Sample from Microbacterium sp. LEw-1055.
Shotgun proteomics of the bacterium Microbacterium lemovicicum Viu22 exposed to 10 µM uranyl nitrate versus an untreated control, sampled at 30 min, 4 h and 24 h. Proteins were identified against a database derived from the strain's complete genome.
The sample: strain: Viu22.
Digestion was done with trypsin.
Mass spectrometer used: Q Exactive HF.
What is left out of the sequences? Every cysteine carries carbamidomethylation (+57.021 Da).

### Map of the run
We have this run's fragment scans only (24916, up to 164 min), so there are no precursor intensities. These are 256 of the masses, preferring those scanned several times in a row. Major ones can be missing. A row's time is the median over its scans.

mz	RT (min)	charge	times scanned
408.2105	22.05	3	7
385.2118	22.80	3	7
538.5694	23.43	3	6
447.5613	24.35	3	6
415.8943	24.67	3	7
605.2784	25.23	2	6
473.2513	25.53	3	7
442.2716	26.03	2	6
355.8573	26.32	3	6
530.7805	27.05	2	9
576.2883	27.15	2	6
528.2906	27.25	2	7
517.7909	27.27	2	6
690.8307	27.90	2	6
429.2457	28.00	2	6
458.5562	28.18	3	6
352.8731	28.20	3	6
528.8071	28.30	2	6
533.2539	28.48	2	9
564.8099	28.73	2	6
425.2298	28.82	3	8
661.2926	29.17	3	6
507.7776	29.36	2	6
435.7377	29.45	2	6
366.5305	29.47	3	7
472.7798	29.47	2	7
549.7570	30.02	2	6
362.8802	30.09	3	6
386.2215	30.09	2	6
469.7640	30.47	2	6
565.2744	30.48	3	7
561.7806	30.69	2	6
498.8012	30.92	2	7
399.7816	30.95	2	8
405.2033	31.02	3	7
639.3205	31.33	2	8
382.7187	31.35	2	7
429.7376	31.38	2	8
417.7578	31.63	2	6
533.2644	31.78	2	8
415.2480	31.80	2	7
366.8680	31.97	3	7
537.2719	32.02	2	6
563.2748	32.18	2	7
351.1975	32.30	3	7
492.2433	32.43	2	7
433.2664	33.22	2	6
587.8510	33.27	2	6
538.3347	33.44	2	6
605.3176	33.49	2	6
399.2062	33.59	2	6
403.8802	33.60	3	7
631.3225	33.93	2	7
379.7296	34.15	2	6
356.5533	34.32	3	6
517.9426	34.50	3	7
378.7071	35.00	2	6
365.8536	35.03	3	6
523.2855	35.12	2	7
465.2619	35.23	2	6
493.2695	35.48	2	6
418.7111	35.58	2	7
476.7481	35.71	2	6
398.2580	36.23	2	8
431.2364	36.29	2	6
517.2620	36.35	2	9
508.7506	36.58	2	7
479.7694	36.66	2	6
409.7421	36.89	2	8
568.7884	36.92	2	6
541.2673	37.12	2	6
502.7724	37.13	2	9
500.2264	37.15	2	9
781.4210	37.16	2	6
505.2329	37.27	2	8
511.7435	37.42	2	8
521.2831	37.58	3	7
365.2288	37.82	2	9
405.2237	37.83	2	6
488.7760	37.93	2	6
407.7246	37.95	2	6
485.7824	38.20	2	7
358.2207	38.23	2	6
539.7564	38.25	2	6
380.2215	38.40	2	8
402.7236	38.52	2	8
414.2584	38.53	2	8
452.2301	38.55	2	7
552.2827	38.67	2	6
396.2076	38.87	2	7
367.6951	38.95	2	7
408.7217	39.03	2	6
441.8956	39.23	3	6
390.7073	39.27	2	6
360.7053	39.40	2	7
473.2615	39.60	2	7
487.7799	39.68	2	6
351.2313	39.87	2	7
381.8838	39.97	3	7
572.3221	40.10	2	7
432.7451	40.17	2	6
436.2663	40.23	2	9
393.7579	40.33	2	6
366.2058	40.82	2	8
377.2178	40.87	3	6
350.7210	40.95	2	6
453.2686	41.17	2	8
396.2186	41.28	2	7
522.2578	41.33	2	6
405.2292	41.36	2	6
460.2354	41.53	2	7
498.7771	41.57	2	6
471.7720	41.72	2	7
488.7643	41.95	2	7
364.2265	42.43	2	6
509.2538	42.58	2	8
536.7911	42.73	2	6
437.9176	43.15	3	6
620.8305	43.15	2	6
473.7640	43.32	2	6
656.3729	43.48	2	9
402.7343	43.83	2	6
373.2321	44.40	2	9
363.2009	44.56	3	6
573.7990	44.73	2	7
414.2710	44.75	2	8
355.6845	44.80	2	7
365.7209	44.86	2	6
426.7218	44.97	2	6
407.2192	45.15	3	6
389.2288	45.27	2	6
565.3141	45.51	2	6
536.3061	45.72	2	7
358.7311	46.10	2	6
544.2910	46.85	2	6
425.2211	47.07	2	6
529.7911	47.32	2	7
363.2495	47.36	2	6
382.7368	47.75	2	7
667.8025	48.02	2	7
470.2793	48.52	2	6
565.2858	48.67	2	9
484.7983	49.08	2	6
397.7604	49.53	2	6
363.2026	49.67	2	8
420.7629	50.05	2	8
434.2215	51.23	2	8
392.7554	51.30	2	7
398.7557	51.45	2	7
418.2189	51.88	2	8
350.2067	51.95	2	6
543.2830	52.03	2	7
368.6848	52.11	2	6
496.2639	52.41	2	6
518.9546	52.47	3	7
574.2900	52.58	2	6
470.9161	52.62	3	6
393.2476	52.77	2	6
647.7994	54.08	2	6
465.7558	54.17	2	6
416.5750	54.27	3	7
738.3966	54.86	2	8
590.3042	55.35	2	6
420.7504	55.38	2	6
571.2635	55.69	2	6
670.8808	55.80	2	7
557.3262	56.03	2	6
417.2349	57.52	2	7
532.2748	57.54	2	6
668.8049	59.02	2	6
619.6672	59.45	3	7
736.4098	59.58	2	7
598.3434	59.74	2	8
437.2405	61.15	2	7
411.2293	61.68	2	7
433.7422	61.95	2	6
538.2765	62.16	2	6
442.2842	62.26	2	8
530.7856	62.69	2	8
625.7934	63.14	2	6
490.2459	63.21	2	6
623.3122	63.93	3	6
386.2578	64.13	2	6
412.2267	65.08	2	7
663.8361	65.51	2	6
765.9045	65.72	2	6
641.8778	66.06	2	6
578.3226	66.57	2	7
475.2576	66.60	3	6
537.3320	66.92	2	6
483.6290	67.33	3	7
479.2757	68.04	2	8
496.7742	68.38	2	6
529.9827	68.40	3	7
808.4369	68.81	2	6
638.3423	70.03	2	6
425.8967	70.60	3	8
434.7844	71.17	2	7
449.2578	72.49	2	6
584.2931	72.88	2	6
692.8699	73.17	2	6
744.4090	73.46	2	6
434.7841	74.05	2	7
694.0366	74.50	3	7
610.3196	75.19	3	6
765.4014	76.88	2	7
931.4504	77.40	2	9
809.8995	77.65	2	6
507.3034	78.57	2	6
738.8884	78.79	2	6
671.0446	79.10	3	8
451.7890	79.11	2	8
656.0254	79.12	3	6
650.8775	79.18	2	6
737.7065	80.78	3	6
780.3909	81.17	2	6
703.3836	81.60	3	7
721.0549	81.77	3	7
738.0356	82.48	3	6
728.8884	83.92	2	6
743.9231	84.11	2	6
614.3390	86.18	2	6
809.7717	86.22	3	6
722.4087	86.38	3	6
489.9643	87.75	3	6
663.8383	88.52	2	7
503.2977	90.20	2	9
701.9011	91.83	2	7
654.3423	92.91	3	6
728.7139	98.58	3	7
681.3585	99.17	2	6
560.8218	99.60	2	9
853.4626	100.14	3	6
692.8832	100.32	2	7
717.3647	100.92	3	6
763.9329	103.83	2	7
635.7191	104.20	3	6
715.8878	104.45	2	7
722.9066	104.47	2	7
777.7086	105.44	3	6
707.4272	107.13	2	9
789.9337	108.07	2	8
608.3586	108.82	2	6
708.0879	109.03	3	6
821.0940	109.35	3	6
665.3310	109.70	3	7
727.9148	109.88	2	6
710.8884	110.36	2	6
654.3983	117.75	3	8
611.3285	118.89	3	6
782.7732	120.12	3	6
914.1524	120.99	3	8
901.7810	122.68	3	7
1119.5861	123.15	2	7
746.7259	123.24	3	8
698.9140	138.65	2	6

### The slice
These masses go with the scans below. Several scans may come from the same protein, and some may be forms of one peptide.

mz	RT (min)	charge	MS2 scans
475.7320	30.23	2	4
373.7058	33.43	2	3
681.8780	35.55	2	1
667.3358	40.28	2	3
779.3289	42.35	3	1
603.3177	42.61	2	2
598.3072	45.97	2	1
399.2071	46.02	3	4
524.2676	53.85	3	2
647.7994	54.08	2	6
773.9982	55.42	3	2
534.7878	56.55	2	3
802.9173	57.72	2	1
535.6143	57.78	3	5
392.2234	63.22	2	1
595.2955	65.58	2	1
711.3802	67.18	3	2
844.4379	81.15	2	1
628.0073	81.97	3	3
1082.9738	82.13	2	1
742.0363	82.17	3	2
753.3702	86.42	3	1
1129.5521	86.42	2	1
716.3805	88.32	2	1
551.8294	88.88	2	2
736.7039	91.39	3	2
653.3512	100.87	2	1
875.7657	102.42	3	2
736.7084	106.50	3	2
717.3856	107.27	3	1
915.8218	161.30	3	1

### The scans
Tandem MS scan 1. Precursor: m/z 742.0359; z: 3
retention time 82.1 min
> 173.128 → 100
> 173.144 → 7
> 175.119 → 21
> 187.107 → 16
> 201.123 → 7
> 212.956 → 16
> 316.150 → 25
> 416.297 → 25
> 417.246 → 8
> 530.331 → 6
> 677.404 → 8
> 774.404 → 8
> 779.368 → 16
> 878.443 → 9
Identified fragments: [(173.128, "a2+"), (175.119, "y1+"), (201.123, "b2+"), (316.150, "b3+"), (416.297, "y3+"), (774.404, "y13++")]
Matches:
- SIDVM(ox)DPTSELGRFEDKIR - high

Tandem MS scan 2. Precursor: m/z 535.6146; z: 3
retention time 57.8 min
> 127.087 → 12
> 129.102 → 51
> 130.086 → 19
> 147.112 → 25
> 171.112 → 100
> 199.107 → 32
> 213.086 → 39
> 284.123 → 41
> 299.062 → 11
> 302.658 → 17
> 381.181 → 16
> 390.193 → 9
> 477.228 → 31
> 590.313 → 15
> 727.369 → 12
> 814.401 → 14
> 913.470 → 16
Identified fragments: [(129.102, "y1-H2O+"), (130.086, "y1-NH3+"), (147.112, "y1+"), (171.112, "a2+"), (199.107, "b2+"), (213.086, "PD internal"), (284.123, "PDA internal"), (390.193, "y4+"), (477.228, "y5+"), (590.313, "y6+"), (727.369, "y7+"), (814.401, "y8+"), (913.470, "y9+")]
Matches:
- TPPPDAIVSHLSGGEK - very high

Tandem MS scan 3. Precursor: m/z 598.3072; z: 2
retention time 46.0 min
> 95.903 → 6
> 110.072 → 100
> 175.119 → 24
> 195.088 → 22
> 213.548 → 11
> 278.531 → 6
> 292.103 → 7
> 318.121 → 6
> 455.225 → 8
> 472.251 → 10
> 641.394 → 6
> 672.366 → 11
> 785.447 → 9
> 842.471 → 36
Identified fragments: [(110.072, "H immonium"), (175.119, "y1+"), (195.088, "HG internal"), (455.225, "y4-NH3+"), (472.251, "y4+"), (672.366, "y6+"), (785.447, "y7+"), (842.471, "y8+")]
Matches:
- DTHGLSLPAER - very high
From: Phosphoglucomutase, alpha-D-glucose phosphate-specific (DC432_05495, A0A2T7WSI5, Microbacterium testaceum)

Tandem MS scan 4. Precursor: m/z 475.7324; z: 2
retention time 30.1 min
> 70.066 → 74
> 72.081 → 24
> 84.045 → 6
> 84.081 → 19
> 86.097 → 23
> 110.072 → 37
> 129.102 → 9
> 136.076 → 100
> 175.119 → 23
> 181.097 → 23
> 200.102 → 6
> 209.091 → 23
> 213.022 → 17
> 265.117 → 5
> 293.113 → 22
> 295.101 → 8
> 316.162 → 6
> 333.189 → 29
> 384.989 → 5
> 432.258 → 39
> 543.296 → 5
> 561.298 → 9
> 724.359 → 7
Identified fragments: [(70.066, "P immonium"), (72.081, "V immonium"), (84.045, "E-H2O immonium"), (136.076, "Y immonium"), (175.119, "y1+"), (209.091, "b2-H2O+"), (265.117, "YE-CO internal"), (293.113, "YE internal"), (316.162, "y3-NH3+"), (333.189, "y3+"), (432.258, "y4+"), (543.296, "y5-H2O+"), (561.298, "y5+"), (724.359, "y6+")]
Matches:
- EPYEVTGR - very high
From: Proline--tRNA ligase (proS, A0A147F6R9, Microbacterium testaceum)

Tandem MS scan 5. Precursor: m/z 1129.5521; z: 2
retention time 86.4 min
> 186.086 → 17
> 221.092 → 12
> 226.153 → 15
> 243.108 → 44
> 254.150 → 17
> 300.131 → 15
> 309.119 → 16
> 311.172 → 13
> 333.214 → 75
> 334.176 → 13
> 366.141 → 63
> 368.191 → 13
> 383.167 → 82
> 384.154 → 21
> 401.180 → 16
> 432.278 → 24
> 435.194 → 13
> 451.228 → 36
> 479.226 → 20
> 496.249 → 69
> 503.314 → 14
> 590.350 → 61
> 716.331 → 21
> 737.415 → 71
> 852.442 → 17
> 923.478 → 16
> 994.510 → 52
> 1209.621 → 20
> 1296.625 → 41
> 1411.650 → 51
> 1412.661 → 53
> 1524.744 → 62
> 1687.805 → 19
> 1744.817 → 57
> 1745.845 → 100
Identified fragments: [(186.086, "GQ internal"), (221.092, "GY internal"), (243.108, "b3+"), (300.131, "b4+"), (333.214, "y3+"), (334.176, "IGY internal"), (383.167, "b5-H2O+"), (384.154, "b5-NH3+"), (401.180, "b5+"), (432.278, "y4+"), (496.249, "b6-H2O+"), (503.314, "y5+"), (590.350, "y6+"), (716.331, "b8-H2O+"), (737.415, "y7+"), (852.442, "y8+"), (923.478, "y9+"), (994.510, "y10+"), (1209.621, "y12+"), (1296.625, "y13+"), (1411.650, "y14+"), (1412.661, "y14+ M+1"), (1524.744, "y15+"), (1687.805, "y16+"), (1744.817, "y17+")]
Matches:
- GGQGTIGYIDSSQAADFSAVSVK - very high

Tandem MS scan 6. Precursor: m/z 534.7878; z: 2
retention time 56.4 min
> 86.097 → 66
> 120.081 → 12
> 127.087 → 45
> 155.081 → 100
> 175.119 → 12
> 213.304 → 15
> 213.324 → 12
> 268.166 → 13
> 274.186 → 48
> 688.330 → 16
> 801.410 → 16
Identified fragments: [(86.097, "L/I immonium"), (127.087, "a2+"), (155.081, "b2+"), (175.119, "y1+"), (268.166, "b3+"), (274.186, "y2+"), (688.330, "y6+"), (801.410, "y7+")]
Matches:
- GPLISPDDVR - very high

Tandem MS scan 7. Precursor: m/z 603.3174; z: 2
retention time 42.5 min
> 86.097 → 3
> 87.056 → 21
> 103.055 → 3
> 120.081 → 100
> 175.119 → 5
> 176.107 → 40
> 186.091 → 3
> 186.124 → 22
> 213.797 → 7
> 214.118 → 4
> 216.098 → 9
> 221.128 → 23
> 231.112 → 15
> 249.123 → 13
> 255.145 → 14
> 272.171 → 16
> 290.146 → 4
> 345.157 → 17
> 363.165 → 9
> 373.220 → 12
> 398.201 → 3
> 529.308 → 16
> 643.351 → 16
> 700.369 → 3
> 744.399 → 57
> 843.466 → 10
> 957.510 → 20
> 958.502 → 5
Identified fragments: [(87.056, "N immonium"), (120.081, "F immonium"), (175.119, "y1+"), (186.124, "NV-CO internal"), (214.118, "NV internal"), (216.098, "TN internal"), (221.128, "a2+"), (231.112, "b2-H2O+"), (249.123, "b2+"), (255.145, "y2-NH3+"), (272.171, "y2+"), (345.157, "b3-H2O+"), (363.165, "b3+"), (373.220, "y3+"), (529.308, "y5+"), (643.351, "y6+"), (744.399, "y7+"), (843.466, "y8+"), (957.510, "y9+")]
Matches:
- FTNVTNGVTPR - very high
From: Alpha-1,4 glucan phosphorylase (DC432_02100, A0A2T7WWS5, Microbacterium testaceum)

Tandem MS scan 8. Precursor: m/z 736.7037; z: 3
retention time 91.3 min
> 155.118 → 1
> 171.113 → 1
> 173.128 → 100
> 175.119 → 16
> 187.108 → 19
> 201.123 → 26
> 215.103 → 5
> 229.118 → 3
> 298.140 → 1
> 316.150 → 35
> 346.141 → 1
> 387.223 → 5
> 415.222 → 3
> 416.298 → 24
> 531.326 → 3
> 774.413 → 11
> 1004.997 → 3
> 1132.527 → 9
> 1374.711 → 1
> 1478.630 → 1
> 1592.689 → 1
Compared with scan 1, the neutral mass is about 16.00 Da lighter. The peaks in common include scan 1's b2+, b3+, y1+, y3+ and y13++.
Identified fragments: [(171.113, "LG internal"), (173.128, "a2+"), (175.119, "y1+"), (187.108, "DV-CO internal"), (201.123, "b2+"), (215.103, "DV internal"), (229.118, "ID internal"), (298.140, "b3-H2O+"), (316.150, "b3+"), (346.141, "DVM internal"), (387.223, "a4+"), (415.222, "b4+"), (416.298, "y3+"), (531.326, "y4+"), (774.413, "y13++")]
Matches:
- SIDVMDPTSELGRFEDKIR - high

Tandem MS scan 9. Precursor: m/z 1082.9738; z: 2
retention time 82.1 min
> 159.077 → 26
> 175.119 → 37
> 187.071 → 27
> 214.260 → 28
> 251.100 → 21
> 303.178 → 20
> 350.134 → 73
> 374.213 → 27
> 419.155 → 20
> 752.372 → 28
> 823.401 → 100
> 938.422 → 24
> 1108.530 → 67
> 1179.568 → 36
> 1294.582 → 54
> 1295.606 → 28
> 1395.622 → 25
Identified fragments: [(159.077, "a2+"), (175.119, "y1+"), (187.071, "b2+"), (251.100, "YS internal"), (303.178, "y2+"), (350.134, "b3+"), (374.213, "y3+"), (419.155, "b4-H2O+"), (752.372, "y6+"), (823.401, "y7+"), (938.422, "y8+"), (1108.530, "y10+"), (1179.568, "y11+"), (1294.582, "y12+"), (1395.622, "y13+")]
Matches:
- DAYSFDATDAGLDASYQAQR - very high
From: Proline--tRNA ligase (proS, A0A147F6R9, Microbacterium testaceum)

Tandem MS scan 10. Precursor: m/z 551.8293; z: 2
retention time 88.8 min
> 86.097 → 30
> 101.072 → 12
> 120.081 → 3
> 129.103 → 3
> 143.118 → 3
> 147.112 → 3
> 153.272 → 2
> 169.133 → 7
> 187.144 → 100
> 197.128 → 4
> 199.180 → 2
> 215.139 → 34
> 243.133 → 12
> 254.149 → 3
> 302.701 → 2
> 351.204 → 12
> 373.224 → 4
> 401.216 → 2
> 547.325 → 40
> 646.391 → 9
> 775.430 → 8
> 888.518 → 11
Identified fragments: [(86.097, "L/I immonium"), (120.081, "F immonium"), (129.103, "y1-H2O+"), (147.112, "y1+"), (187.144, "a2+"), (197.128, "b2-H2O+"), (215.139, "b2+"), (243.133, "LE internal"), (254.149, "PVG internal"), (351.204, "y3+"), (401.216, "PVGF internal"), (547.325, "y5+"), (646.391, "y6+"), (775.430, "y7+"), (888.518, "y8+")]
Matches:
- TLLEVPVGFK - very high
From: Phosphoglucomutase, alpha-D-glucose phosphate-specific (DC432_05495, A0A2T7WSI5, Microbacterium testaceum)

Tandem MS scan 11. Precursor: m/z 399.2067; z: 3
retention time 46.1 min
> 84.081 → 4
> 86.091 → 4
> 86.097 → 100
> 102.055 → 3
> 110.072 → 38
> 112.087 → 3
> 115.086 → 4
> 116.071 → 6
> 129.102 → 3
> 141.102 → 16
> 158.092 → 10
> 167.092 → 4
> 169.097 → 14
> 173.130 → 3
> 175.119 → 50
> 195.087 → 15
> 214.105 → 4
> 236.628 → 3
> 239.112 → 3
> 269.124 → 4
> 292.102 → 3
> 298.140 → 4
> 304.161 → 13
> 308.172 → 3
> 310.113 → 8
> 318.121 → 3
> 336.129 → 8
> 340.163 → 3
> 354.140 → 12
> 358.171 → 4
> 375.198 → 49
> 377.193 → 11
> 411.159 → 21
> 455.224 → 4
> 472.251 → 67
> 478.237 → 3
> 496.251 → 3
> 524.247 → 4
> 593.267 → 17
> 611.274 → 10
Identified fragments: [(86.097, "L/I immonium"), (102.055, "E immonium"), (110.072, "H immonium"), (112.087, "R-NH3 immonium"), (141.102, "PA-CO internal"), (158.092, "y1-NH3+"), (167.092, "HG-CO internal"), (169.097, "PA internal"), (175.119, "y1+"), (195.087, "HG internal"), (236.628, "y4++"), (239.112, "TH internal"), (298.140, "PAE internal"), (304.161, "y2+"), (308.172, "HGL internal"), (336.129, "b3-H2O+"), (354.140, "b3+"), (358.171, "y3-NH3+"), (375.198, "y3+"), (411.159, "b4+"), (455.224, "y4-NH3+"), (472.251, "y4+"), (496.251, "a5+"), (524.247, "b5+"), (593.267, "b6-H2O+"), (611.274, "b6+")]
Matches:
- DTHGLSLPAER - very high
From: Phosphoglucomutase, alpha-D-glucose phosphate-specific (DC432_05495, A0A2T7WSI5, Microbacterium testaceum)

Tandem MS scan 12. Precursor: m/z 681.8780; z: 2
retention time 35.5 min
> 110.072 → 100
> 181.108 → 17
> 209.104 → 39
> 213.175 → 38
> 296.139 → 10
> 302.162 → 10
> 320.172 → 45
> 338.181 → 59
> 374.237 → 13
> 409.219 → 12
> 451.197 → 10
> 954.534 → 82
Identified fragments: [(110.072, "H immonium"), (181.108, "HA-CO internal"), (209.104, "HA internal"), (320.172, "b3-H2O+"), (338.181, "b3+"), (374.237, "y4+"), (409.219, "b4+"), (954.534, "y11+")]
Matches:
- LSHAPGNGAAIGGLK - low
From: Phosphoglucomutase, alpha-D-glucose phosphate-specific (DC432_05495, A0A2T7WSI5, Microbacterium testaceum), if the peptide is right

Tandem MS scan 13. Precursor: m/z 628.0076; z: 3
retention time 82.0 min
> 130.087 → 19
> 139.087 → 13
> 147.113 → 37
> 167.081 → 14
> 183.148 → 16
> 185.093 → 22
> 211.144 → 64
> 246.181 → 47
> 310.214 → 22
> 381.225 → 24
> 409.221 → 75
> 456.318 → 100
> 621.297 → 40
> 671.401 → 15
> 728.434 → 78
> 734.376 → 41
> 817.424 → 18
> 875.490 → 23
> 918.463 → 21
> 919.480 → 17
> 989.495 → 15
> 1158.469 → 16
Identified fragments: [(130.087, "y1-NH3+"), (147.113, "y1+"), (183.148, "PL-CO internal"), (211.144, "PL internal"), (246.181, "y2+"), (310.214, "PLV internal"), (381.225, "a4+"), (409.221, "b4+"), (456.318, "y4+"), (621.297, "b6+"), (671.401, "y6+"), (728.434, "y7+"), (734.376, "b7+"), (817.424, "b8-H2O+"), (875.490, "y8+"), (918.463, "b9-H2O+"), (989.495, "b10-H2O+")]
Matches:
- TGIHPDITTAFGNTPLVK - very high

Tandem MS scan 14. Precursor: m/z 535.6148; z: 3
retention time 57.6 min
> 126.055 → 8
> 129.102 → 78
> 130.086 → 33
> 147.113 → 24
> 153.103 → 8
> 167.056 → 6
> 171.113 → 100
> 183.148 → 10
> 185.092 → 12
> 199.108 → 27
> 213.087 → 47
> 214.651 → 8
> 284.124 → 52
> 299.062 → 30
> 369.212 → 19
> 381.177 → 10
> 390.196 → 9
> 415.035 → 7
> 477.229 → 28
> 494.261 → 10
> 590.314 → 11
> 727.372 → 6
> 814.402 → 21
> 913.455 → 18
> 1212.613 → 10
Same precursor as scan 2 and at about the same time. Recurring here: scan 2's b2+, y1+, y4+, y5+, y6+, y7+ and y8+.
Identified fragments: [(129.102, "y1-H2O+"), (130.086, "y1-NH3+"), (147.113, "y1+"), (171.113, "a2+"), (185.092, "PD-CO internal"), (199.108, "b2+"), (213.087, "PD internal"), (284.124, "PDA internal"), (381.177, "PPDA internal"), (390.196, "y4+"), (477.229, "y5+"), (494.261, "PPDAI internal"), (590.314, "y6+"), (727.372, "y7+"), (814.402, "y8+"), (1212.613, "y12+")]
Matches:
- TPPPDAIVSHLSGGEK - very high

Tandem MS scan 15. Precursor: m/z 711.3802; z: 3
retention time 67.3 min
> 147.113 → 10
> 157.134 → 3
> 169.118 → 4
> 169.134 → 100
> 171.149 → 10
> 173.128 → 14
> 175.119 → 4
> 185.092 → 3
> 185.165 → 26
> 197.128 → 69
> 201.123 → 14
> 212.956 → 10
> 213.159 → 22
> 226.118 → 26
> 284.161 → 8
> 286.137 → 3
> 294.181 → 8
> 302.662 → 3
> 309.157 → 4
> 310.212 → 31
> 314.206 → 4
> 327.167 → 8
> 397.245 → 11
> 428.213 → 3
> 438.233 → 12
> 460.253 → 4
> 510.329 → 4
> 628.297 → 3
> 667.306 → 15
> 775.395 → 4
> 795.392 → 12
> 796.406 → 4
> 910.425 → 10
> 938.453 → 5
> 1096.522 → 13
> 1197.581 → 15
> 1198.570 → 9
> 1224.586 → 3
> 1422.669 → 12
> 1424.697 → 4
Identified fragments: [(147.113, "y1+"), (173.128, "a2+"), (201.123, "b2+"), (284.161, "SPV internal"), (294.181, "y2+"), (309.157, "TPQ-H2O internal"), (310.212, "PVL internal"), (314.206, "LVT internal"), (327.167, "TPQ internal"), (397.245, "b4+"), (428.213, "TPQT internal"), (438.233, "y4+"), (510.329, "b5+"), (628.297, "PQTSVD internal"), (667.306, "y7+"), (795.392, "y8+"), (910.425, "y9+"), (1096.522, "y11+"), (1197.581, "y12+"), (1422.669, "y14+")]
Matches:
- LSPVLVTPQTSVDKGGDGSFK - very high

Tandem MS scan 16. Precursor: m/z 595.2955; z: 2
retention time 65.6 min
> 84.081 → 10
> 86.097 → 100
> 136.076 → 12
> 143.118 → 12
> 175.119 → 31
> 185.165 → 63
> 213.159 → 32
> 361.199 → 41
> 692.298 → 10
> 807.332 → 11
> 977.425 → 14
Identified fragments: [(86.097, "L/I immonium"), (175.119, "y1+"), (185.165, "a2+"), (213.159, "b2+"), (361.199, "y2+"), (692.298, "y5+"), (807.332, "y6+"), (977.425, "y8+")]
Matches:
- IVAVDTDDWR - very high

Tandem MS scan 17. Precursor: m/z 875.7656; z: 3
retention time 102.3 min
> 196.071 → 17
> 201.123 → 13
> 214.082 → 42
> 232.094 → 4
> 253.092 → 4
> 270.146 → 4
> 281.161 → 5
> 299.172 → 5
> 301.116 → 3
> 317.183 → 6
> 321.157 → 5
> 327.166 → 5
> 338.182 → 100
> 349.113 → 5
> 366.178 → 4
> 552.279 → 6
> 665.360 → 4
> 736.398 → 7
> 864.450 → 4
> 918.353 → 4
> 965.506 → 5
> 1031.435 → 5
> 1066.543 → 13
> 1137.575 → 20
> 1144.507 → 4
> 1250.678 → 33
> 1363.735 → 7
Identified fragments: [(201.123, "SL internal"), (214.082, "b3-H2O+"), (232.094, "b3+"), (253.092, "DH internal"), (321.157, "y2-NH3+"), (327.166, "b4-H2O+"), (338.182, "y2+"), (366.178, "DHI internal"), (552.279, "y4+"), (665.360, "y5+"), (736.398, "y6+"), (864.450, "y7+"), (965.506, "y8+"), (1066.543, "y9+"), (1137.575, "y10+"), (1250.678, "y11+"), (1363.735, "y12+")]
Matches:
- GSSLSTSFNEDHILATTQAIVDYR - high
From: Phosphoglucomutase, alpha-D-glucose phosphate-specific (DC432_05495, A0A2T7WSI5, Microbacterium testaceum)

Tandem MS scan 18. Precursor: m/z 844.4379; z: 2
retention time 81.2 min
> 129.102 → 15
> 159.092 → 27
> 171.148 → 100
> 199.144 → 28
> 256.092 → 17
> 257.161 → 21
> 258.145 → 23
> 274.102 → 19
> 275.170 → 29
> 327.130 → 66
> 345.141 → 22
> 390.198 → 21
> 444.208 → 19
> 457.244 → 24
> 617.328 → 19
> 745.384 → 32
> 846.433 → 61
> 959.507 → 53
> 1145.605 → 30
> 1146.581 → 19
Identified fragments: [(129.102, "y1-H2O+"), (159.092, "W immonium"), (171.148, "a2+"), (199.144, "b2+"), (256.092, "DGT-H2O internal"), (257.161, "y2-H2O+"), (258.145, "y2-NH3+"), (274.102, "DGT internal"), (275.170, "y2+"), (345.141, "DGTA internal"), (390.198, "y3+"), (617.328, "y5+"), (745.384, "y7+"), (846.433, "y8+"), (959.507, "y9+"), (1145.605, "y10+")]
Matches:
- VVDGTAWITGANIDQK - very high
From: Proline--tRNA ligase (proS, A0A147F6R9, Microbacterium testaceum)

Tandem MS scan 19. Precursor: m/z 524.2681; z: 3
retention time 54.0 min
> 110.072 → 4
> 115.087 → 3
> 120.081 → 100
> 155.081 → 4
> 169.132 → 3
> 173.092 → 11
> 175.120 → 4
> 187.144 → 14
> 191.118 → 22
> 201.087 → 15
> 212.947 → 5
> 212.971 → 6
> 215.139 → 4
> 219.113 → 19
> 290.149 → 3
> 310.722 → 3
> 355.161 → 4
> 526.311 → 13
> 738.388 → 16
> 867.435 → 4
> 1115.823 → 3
Identified fragments: [(110.072, "H immonium"), (120.081, "F immonium"), (155.081, "AT-H2O internal"), (173.092, "AT internal"), (175.120, "y1+"), (187.144, "TI-CO internal"), (191.118, "a2+"), (201.087, "AE internal"), (215.139, "TI internal"), (219.113, "b2+"), (290.149, "b3+"), (526.311, "y4+"), (738.388, "y6+"), (867.435, "y7+")]
Matches:
- FAAEATIEPDHITR - high

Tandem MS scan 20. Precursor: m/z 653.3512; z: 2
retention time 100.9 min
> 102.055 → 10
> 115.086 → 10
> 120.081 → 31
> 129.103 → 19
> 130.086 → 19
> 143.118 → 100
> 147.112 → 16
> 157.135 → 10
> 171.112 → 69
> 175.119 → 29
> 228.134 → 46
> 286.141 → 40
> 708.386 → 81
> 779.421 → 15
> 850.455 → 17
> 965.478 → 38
Identified fragments: [(120.081, "F immonium"), (143.118, "a2+"), (171.112, "b2+"), (175.119, "y1+"), (228.134, "b3+"), (286.141, "GLD internal"), (708.386, "y6+"), (779.421, "y7+"), (850.455, "y8+"), (965.478, "y9+")]
Matches:
- GLGLDAAPAAFFR - very high

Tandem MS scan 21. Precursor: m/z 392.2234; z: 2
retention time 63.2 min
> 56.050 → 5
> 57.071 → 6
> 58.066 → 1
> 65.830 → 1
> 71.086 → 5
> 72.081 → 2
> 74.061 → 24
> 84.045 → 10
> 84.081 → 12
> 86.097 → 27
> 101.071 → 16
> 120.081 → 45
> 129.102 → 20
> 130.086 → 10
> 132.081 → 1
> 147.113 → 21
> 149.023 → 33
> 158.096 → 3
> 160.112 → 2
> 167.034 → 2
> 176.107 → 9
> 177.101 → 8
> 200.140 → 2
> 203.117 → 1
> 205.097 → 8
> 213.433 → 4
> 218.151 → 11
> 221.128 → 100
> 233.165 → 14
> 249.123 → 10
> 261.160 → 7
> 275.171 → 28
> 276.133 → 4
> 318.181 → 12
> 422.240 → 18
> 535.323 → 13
Identified fragments: [(74.061, "a1+"), (84.081, "K-NH3 immonium"), (86.097, "L/I immonium"), (120.081, "F immonium"), (129.102, "y1-H2O+"), (130.086, "y1-NH3+"), (147.113, "y1+"), (177.101, "FG-CO internal"), (200.140, "y2-H2O+"), (205.097, "FG internal"), (218.151, "y2+"), (221.128, "a2+"), (233.165, "FI-CO internal"), (249.123, "b2+"), (261.160, "FI internal"), (275.171, "y3+"), (276.133, "FGA internal"), (318.181, "IFG internal"), (422.240, "y4+"), (535.323, "y5+")]
Matches:
- TFIFGAK - moderate
- TFLFGAK - very low
The I/L forms fit the peaks equally well.
From: Alpha-1,4 glucan phosphorylase (DC432_02100, A0A2T7WWS5, Microbacterium testaceum)

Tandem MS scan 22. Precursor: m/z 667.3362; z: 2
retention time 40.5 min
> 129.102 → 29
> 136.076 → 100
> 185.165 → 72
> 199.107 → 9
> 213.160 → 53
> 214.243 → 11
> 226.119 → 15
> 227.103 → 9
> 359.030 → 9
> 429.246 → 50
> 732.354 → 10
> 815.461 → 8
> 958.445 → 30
Identified fragments: [(129.102, "y1-H2O+"), (136.076, "Y immonium"), (185.165, "a2+"), (199.107, "TP internal"), (213.160, "b2+"), (226.119, "PQ internal"), (227.103, "PE internal"), (429.246, "y4+"), (732.354, "y7+"), (958.445, "y9+")]
Matches:
- VLYPEDSTPQGK - high
From: Alpha-1,4 glucan phosphorylase (DC432_02100, A0A2T7WWS5, Microbacterium testaceum)

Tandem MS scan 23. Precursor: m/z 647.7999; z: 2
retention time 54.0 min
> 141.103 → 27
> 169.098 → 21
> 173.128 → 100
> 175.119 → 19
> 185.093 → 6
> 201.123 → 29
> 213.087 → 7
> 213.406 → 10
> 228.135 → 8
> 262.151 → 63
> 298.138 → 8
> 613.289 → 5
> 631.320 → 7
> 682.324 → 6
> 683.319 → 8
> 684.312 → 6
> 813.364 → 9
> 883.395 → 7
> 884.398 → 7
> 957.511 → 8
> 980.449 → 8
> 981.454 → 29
Identified fragments: [(141.103, "PA-CO internal"), (169.098, "PA internal"), (173.128, "a2+"), (175.119, "y1+"), (185.093, "DP-CO internal"), (201.123, "b2+"), (213.087, "DP internal"), (262.151, "y2+"), (298.138, "b3-H2O+"), (613.289, "b6+"), (682.324, "y6+"), (684.312, "b7+")]
Matches:
- SLDPAEAYADSR - high

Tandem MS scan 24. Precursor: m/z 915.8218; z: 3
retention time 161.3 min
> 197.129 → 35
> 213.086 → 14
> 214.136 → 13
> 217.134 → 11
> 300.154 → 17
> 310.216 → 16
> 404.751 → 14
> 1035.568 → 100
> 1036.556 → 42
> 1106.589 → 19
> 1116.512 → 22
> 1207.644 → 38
Identified fragments: [(197.129, "PV internal"), (213.086, "PD internal"), (300.154, "b3+"), (1035.568, "y9+"), (1106.589, "y10+"), (1116.512, "b11+"), (1207.644, "y11+")]
Matches:
- IADAYADAPDLPVLLTAPFFVEALGR - low

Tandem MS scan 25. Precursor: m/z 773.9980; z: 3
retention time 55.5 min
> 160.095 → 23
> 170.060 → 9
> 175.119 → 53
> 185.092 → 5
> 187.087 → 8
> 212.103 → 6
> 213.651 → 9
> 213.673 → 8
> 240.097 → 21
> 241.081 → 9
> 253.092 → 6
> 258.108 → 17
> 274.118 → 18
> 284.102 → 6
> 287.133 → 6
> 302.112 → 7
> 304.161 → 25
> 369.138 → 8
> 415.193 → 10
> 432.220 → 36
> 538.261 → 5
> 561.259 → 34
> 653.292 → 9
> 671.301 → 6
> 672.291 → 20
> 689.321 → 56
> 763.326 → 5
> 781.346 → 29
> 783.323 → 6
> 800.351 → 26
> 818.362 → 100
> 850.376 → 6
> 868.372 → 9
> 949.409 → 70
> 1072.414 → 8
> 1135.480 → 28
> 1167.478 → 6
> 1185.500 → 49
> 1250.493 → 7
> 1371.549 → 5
Identified fragments: [(175.119, "y1+"), (240.097, "EQ-H2O internal"), (253.092, "HD internal"), (258.108, "EQ internal"), (274.118, "DW-CO internal"), (287.133, "y2-NH3+"), (302.112, "DW internal"), (304.161, "y2+"), (415.193, "y3-NH3+"), (432.220, "y3+"), (538.261, "b5+"), (561.259, "y4+"), (653.292, "b6+"), (672.291, "y5-NH3+"), (689.321, "y5+"), (781.346, "b8+"), (800.351, "y6-H2O+"), (818.362, "y6+"), (868.372, "b9+"), (949.409, "y7+"), (1135.480, "y8+"), (1185.500, "b12+")]
Matches:
- IGETHDGASTTDWMEQEQER - very high

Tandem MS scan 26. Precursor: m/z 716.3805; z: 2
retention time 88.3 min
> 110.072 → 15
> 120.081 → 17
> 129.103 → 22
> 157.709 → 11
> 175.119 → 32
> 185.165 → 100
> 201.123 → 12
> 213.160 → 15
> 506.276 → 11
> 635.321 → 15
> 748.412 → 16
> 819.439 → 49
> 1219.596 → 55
Identified fragments: [(175.119, "y1+"), (185.165, "a2+"), (201.123, "TV internal"), (213.160, "b2+"), (506.276, "y4+"), (635.321, "y5+"), (748.412, "y6+"), (819.439, "y7+"), (1219.596, "y11+")]
Matches:
- IVGDDIAIETVMR - very high

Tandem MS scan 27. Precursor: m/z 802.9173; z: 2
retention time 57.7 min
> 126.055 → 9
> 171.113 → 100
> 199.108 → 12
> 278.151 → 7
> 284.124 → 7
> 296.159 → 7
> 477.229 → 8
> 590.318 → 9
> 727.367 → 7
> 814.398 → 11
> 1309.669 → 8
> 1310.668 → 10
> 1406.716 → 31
The same neutral mass as scan 2, at another charge and at about the same time. Shared peaks include scan 2's b2+, y5+, y6+, y7+ and y8+.
Identified fragments: [(171.113, "a2+"), (199.108, "b2+"), (278.151, "b3-H2O+"), (284.124, "PDA internal"), (296.159, "b3+"), (477.229, "y5+"), (590.318, "y6+"), (727.367, "y7+"), (814.398, "y8+"), (1309.669, "y13+"), (1310.668, "y13+ M+1"), (1406.716, "y14+")]
Matches:
- TPPPDAIVSHLSGGEK - high

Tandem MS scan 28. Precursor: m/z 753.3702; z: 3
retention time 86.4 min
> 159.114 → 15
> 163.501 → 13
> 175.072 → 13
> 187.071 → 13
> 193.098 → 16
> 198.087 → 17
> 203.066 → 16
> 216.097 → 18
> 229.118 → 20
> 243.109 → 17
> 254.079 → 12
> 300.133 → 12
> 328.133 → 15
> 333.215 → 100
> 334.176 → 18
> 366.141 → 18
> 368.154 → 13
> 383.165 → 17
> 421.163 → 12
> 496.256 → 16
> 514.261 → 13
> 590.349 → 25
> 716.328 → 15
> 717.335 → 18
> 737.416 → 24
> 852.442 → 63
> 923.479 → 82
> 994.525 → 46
The same neutral mass as scan 5, at another charge and at about the same time. Recurring here: scan 5's b3+, b4+, y3+, y6+, y7+, y8+, y9+ and y10+.
Identified fragments: [(175.072, "SS internal"), (187.071, "AD internal"), (198.087, "SQ-H2O internal"), (203.066, "DS internal"), (216.097, "SQ internal"), (229.118, "ID internal"), (243.109, "b3+"), (300.133, "b4+"), (333.215, "y3+"), (334.176, "IGY internal"), (383.165, "b5-H2O+"), (496.256, "b6-H2O+"), (514.261, "b6+"), (590.349, "y6+"), (716.328, "b8-H2O+"), (737.416, "y7+"), (852.442, "y8+"), (923.479, "y9+"), (994.525, "y10+")]
Matches:
- GGQGTIGYIDSSQAADFSAVSVK - high

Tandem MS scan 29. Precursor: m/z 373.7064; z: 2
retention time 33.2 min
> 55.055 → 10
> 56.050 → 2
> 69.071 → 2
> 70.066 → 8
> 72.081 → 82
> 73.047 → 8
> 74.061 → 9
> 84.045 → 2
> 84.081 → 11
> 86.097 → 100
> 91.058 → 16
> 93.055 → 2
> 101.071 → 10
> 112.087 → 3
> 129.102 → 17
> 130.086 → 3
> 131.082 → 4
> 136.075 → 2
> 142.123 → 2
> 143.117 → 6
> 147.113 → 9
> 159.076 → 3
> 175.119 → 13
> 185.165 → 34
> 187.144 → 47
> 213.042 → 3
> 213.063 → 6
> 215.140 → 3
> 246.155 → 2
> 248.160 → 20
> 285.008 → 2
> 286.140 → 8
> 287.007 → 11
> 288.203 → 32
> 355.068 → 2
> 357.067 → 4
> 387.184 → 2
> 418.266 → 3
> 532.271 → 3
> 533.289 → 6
Identified fragments: -
Matches: no reliable match

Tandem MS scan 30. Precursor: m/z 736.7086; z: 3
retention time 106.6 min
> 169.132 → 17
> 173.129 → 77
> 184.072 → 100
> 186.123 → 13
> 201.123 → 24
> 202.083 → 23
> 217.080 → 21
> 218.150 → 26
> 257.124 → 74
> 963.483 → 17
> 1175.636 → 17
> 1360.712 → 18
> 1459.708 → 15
Identified fragments: [(184.072, "b3-H2O+"), (201.123, "y2-NH3+"), (202.083, "b3+"), (217.080, "TD internal"), (218.150, "y2+"), (963.483, "y8+"), (1175.636, "y10+"), (1360.712, "y12+")]
Matches:
- GSGMTVTDVNALVNRFEQAAK - high

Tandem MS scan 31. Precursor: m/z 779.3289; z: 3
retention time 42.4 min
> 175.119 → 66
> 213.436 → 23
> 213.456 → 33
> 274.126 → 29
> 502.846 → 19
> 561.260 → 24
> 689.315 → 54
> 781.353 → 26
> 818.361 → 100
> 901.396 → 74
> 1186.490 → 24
Against scan 25, this peptide measures about 15.99 Da heavier. Shared peaks include scan 25's y1+, y4+, y5+ and y6+.
Identified fragments: [(175.119, "y1+"), (561.260, "y4+"), (689.315, "y5+"), (818.361, "y6+"), (901.396, "y7-CH4SO+")]
Matches:
- IGETHDGASTTDWM(ox)EQEQER - moderate
- IGETHDGASTTDW(ox)MEQEQER - very low
Same sequence; the site is what is uncertain.

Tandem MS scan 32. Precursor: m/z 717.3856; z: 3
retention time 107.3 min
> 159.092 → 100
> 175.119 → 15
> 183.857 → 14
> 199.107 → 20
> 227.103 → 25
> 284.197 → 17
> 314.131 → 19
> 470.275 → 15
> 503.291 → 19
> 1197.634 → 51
Identified fragments: [(159.092, "W immonium"), (175.119, "y1+"), (199.107, "PE-CO internal"), (227.103, "PE internal"), (284.197, "b3+"), (314.131, "PES internal"), (470.275, "b4+"), (503.291, "y5+"), (1197.634, "b11+")]
Matches:
- GLIWPESVAPFDVHVVATGR - high
From: Proline--tRNA ligase (proS, A0A147F6R9, Microbacterium testaceum)

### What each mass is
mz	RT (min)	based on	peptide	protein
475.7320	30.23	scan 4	EPYEVTGR	proS
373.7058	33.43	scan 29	unknown	-
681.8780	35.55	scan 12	LSHAPGNGAAIGGLK (uncertain)	Phosphoglucomutase, alpha-D-glucose phosphate-specific (A0A2T7WSI5), if the peptide is right
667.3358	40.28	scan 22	VLYPEDSTPQGK	Alpha-1,4 glucan phosphorylase (A0A2T7WWS5)
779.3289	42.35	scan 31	IGETHDGASTTDWM(ox)EQEQER (site uncertain)	-
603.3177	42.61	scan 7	FTNVTNGVTPR	Alpha-1,4 glucan phosphorylase (A0A2T7WWS5)
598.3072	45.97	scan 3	DTHGLSLPAER	Phosphoglucomutase, alpha-D-glucose phosphate-specific (A0A2T7WSI5)
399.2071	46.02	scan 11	DTHGLSLPAER	Phosphoglucomutase, alpha-D-glucose phosphate-specific (A0A2T7WSI5)
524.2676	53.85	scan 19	FAAEATIEPDHITR	-
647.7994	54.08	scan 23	SLDPAEAYADSR	-
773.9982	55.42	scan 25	IGETHDGASTTDWMEQEQER	-
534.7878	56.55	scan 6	GPLISPDDVR	-
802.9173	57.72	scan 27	TPPPDAIVSHLSGGEK	-
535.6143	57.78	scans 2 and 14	TPPPDAIVSHLSGGEK	-
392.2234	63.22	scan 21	TFIFGAK (I or L uncertain)	Alpha-1,4 glucan phosphorylase (A0A2T7WWS5)
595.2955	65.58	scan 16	IVAVDTDDWR	-
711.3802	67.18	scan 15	LSPVLVTPQTSVDKGGDGSFK	-
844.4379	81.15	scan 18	VVDGTAWITGANIDQK	proS
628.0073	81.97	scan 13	TGIHPDITTAFGNTPLVK	-
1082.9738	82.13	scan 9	DAYSFDATDAGLDASYQAQR	proS
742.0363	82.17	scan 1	SIDVM(ox)DPTSELGRFEDKIR	-
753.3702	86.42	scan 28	GGQGTIGYIDSSQAADFSAVSVK	-
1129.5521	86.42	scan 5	GGQGTIGYIDSSQAADFSAVSVK	-
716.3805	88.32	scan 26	IVGDDIAIETVMR	-
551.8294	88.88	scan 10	TLLEVPVGFK	Phosphoglucomutase, alpha-D-glucose phosphate-specific (A0A2T7WSI5)
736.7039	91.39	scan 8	SIDVMDPTSELGRFEDKIR	-
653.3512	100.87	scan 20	GLGLDAAPAAFFR	-
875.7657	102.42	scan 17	GSSLSTSFNEDHILATTQAIVDYR	Phosphoglucomutase, alpha-D-glucose phosphate-specific (A0A2T7WSI5)
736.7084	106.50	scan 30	GSGMTVTDVNALVNRFEQAAK	-
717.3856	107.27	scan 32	GLIWPESVAPFDVHVVATGR	proS
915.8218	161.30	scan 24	IADAYADAPDLPVLLTAPFFVEALGR (uncertain)	-

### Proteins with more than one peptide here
- Scans 3, 10, 11 and 17: 3 peptides of Phosphoglucomutase, alpha-D-glucose phosphate-specific (DC432_05495, A0A2T7WSI5, Microbacterium testaceum). These scans cover residues 47-70, 84-94 and 367-376 of its 548 residues. Scan 12 may belong here too.
- Scans 4, 9, 18 and 32: 4 peptides of Proline--tRNA ligase (proS, A0A147F6R9, Microbacterium testaceum). These scans cover residues 80-87, 161-180, 385-400 and 496-515 of its 598 residues.
- Scans 7, 21 and 22: 3 peptides of Alpha-1,4 glucan phosphorylase (DC432_02100, A0A2T7WWS5, Microbacterium testaceum). These scans cover residues 284-295, 477-487 and 602-608 of its 831 residues.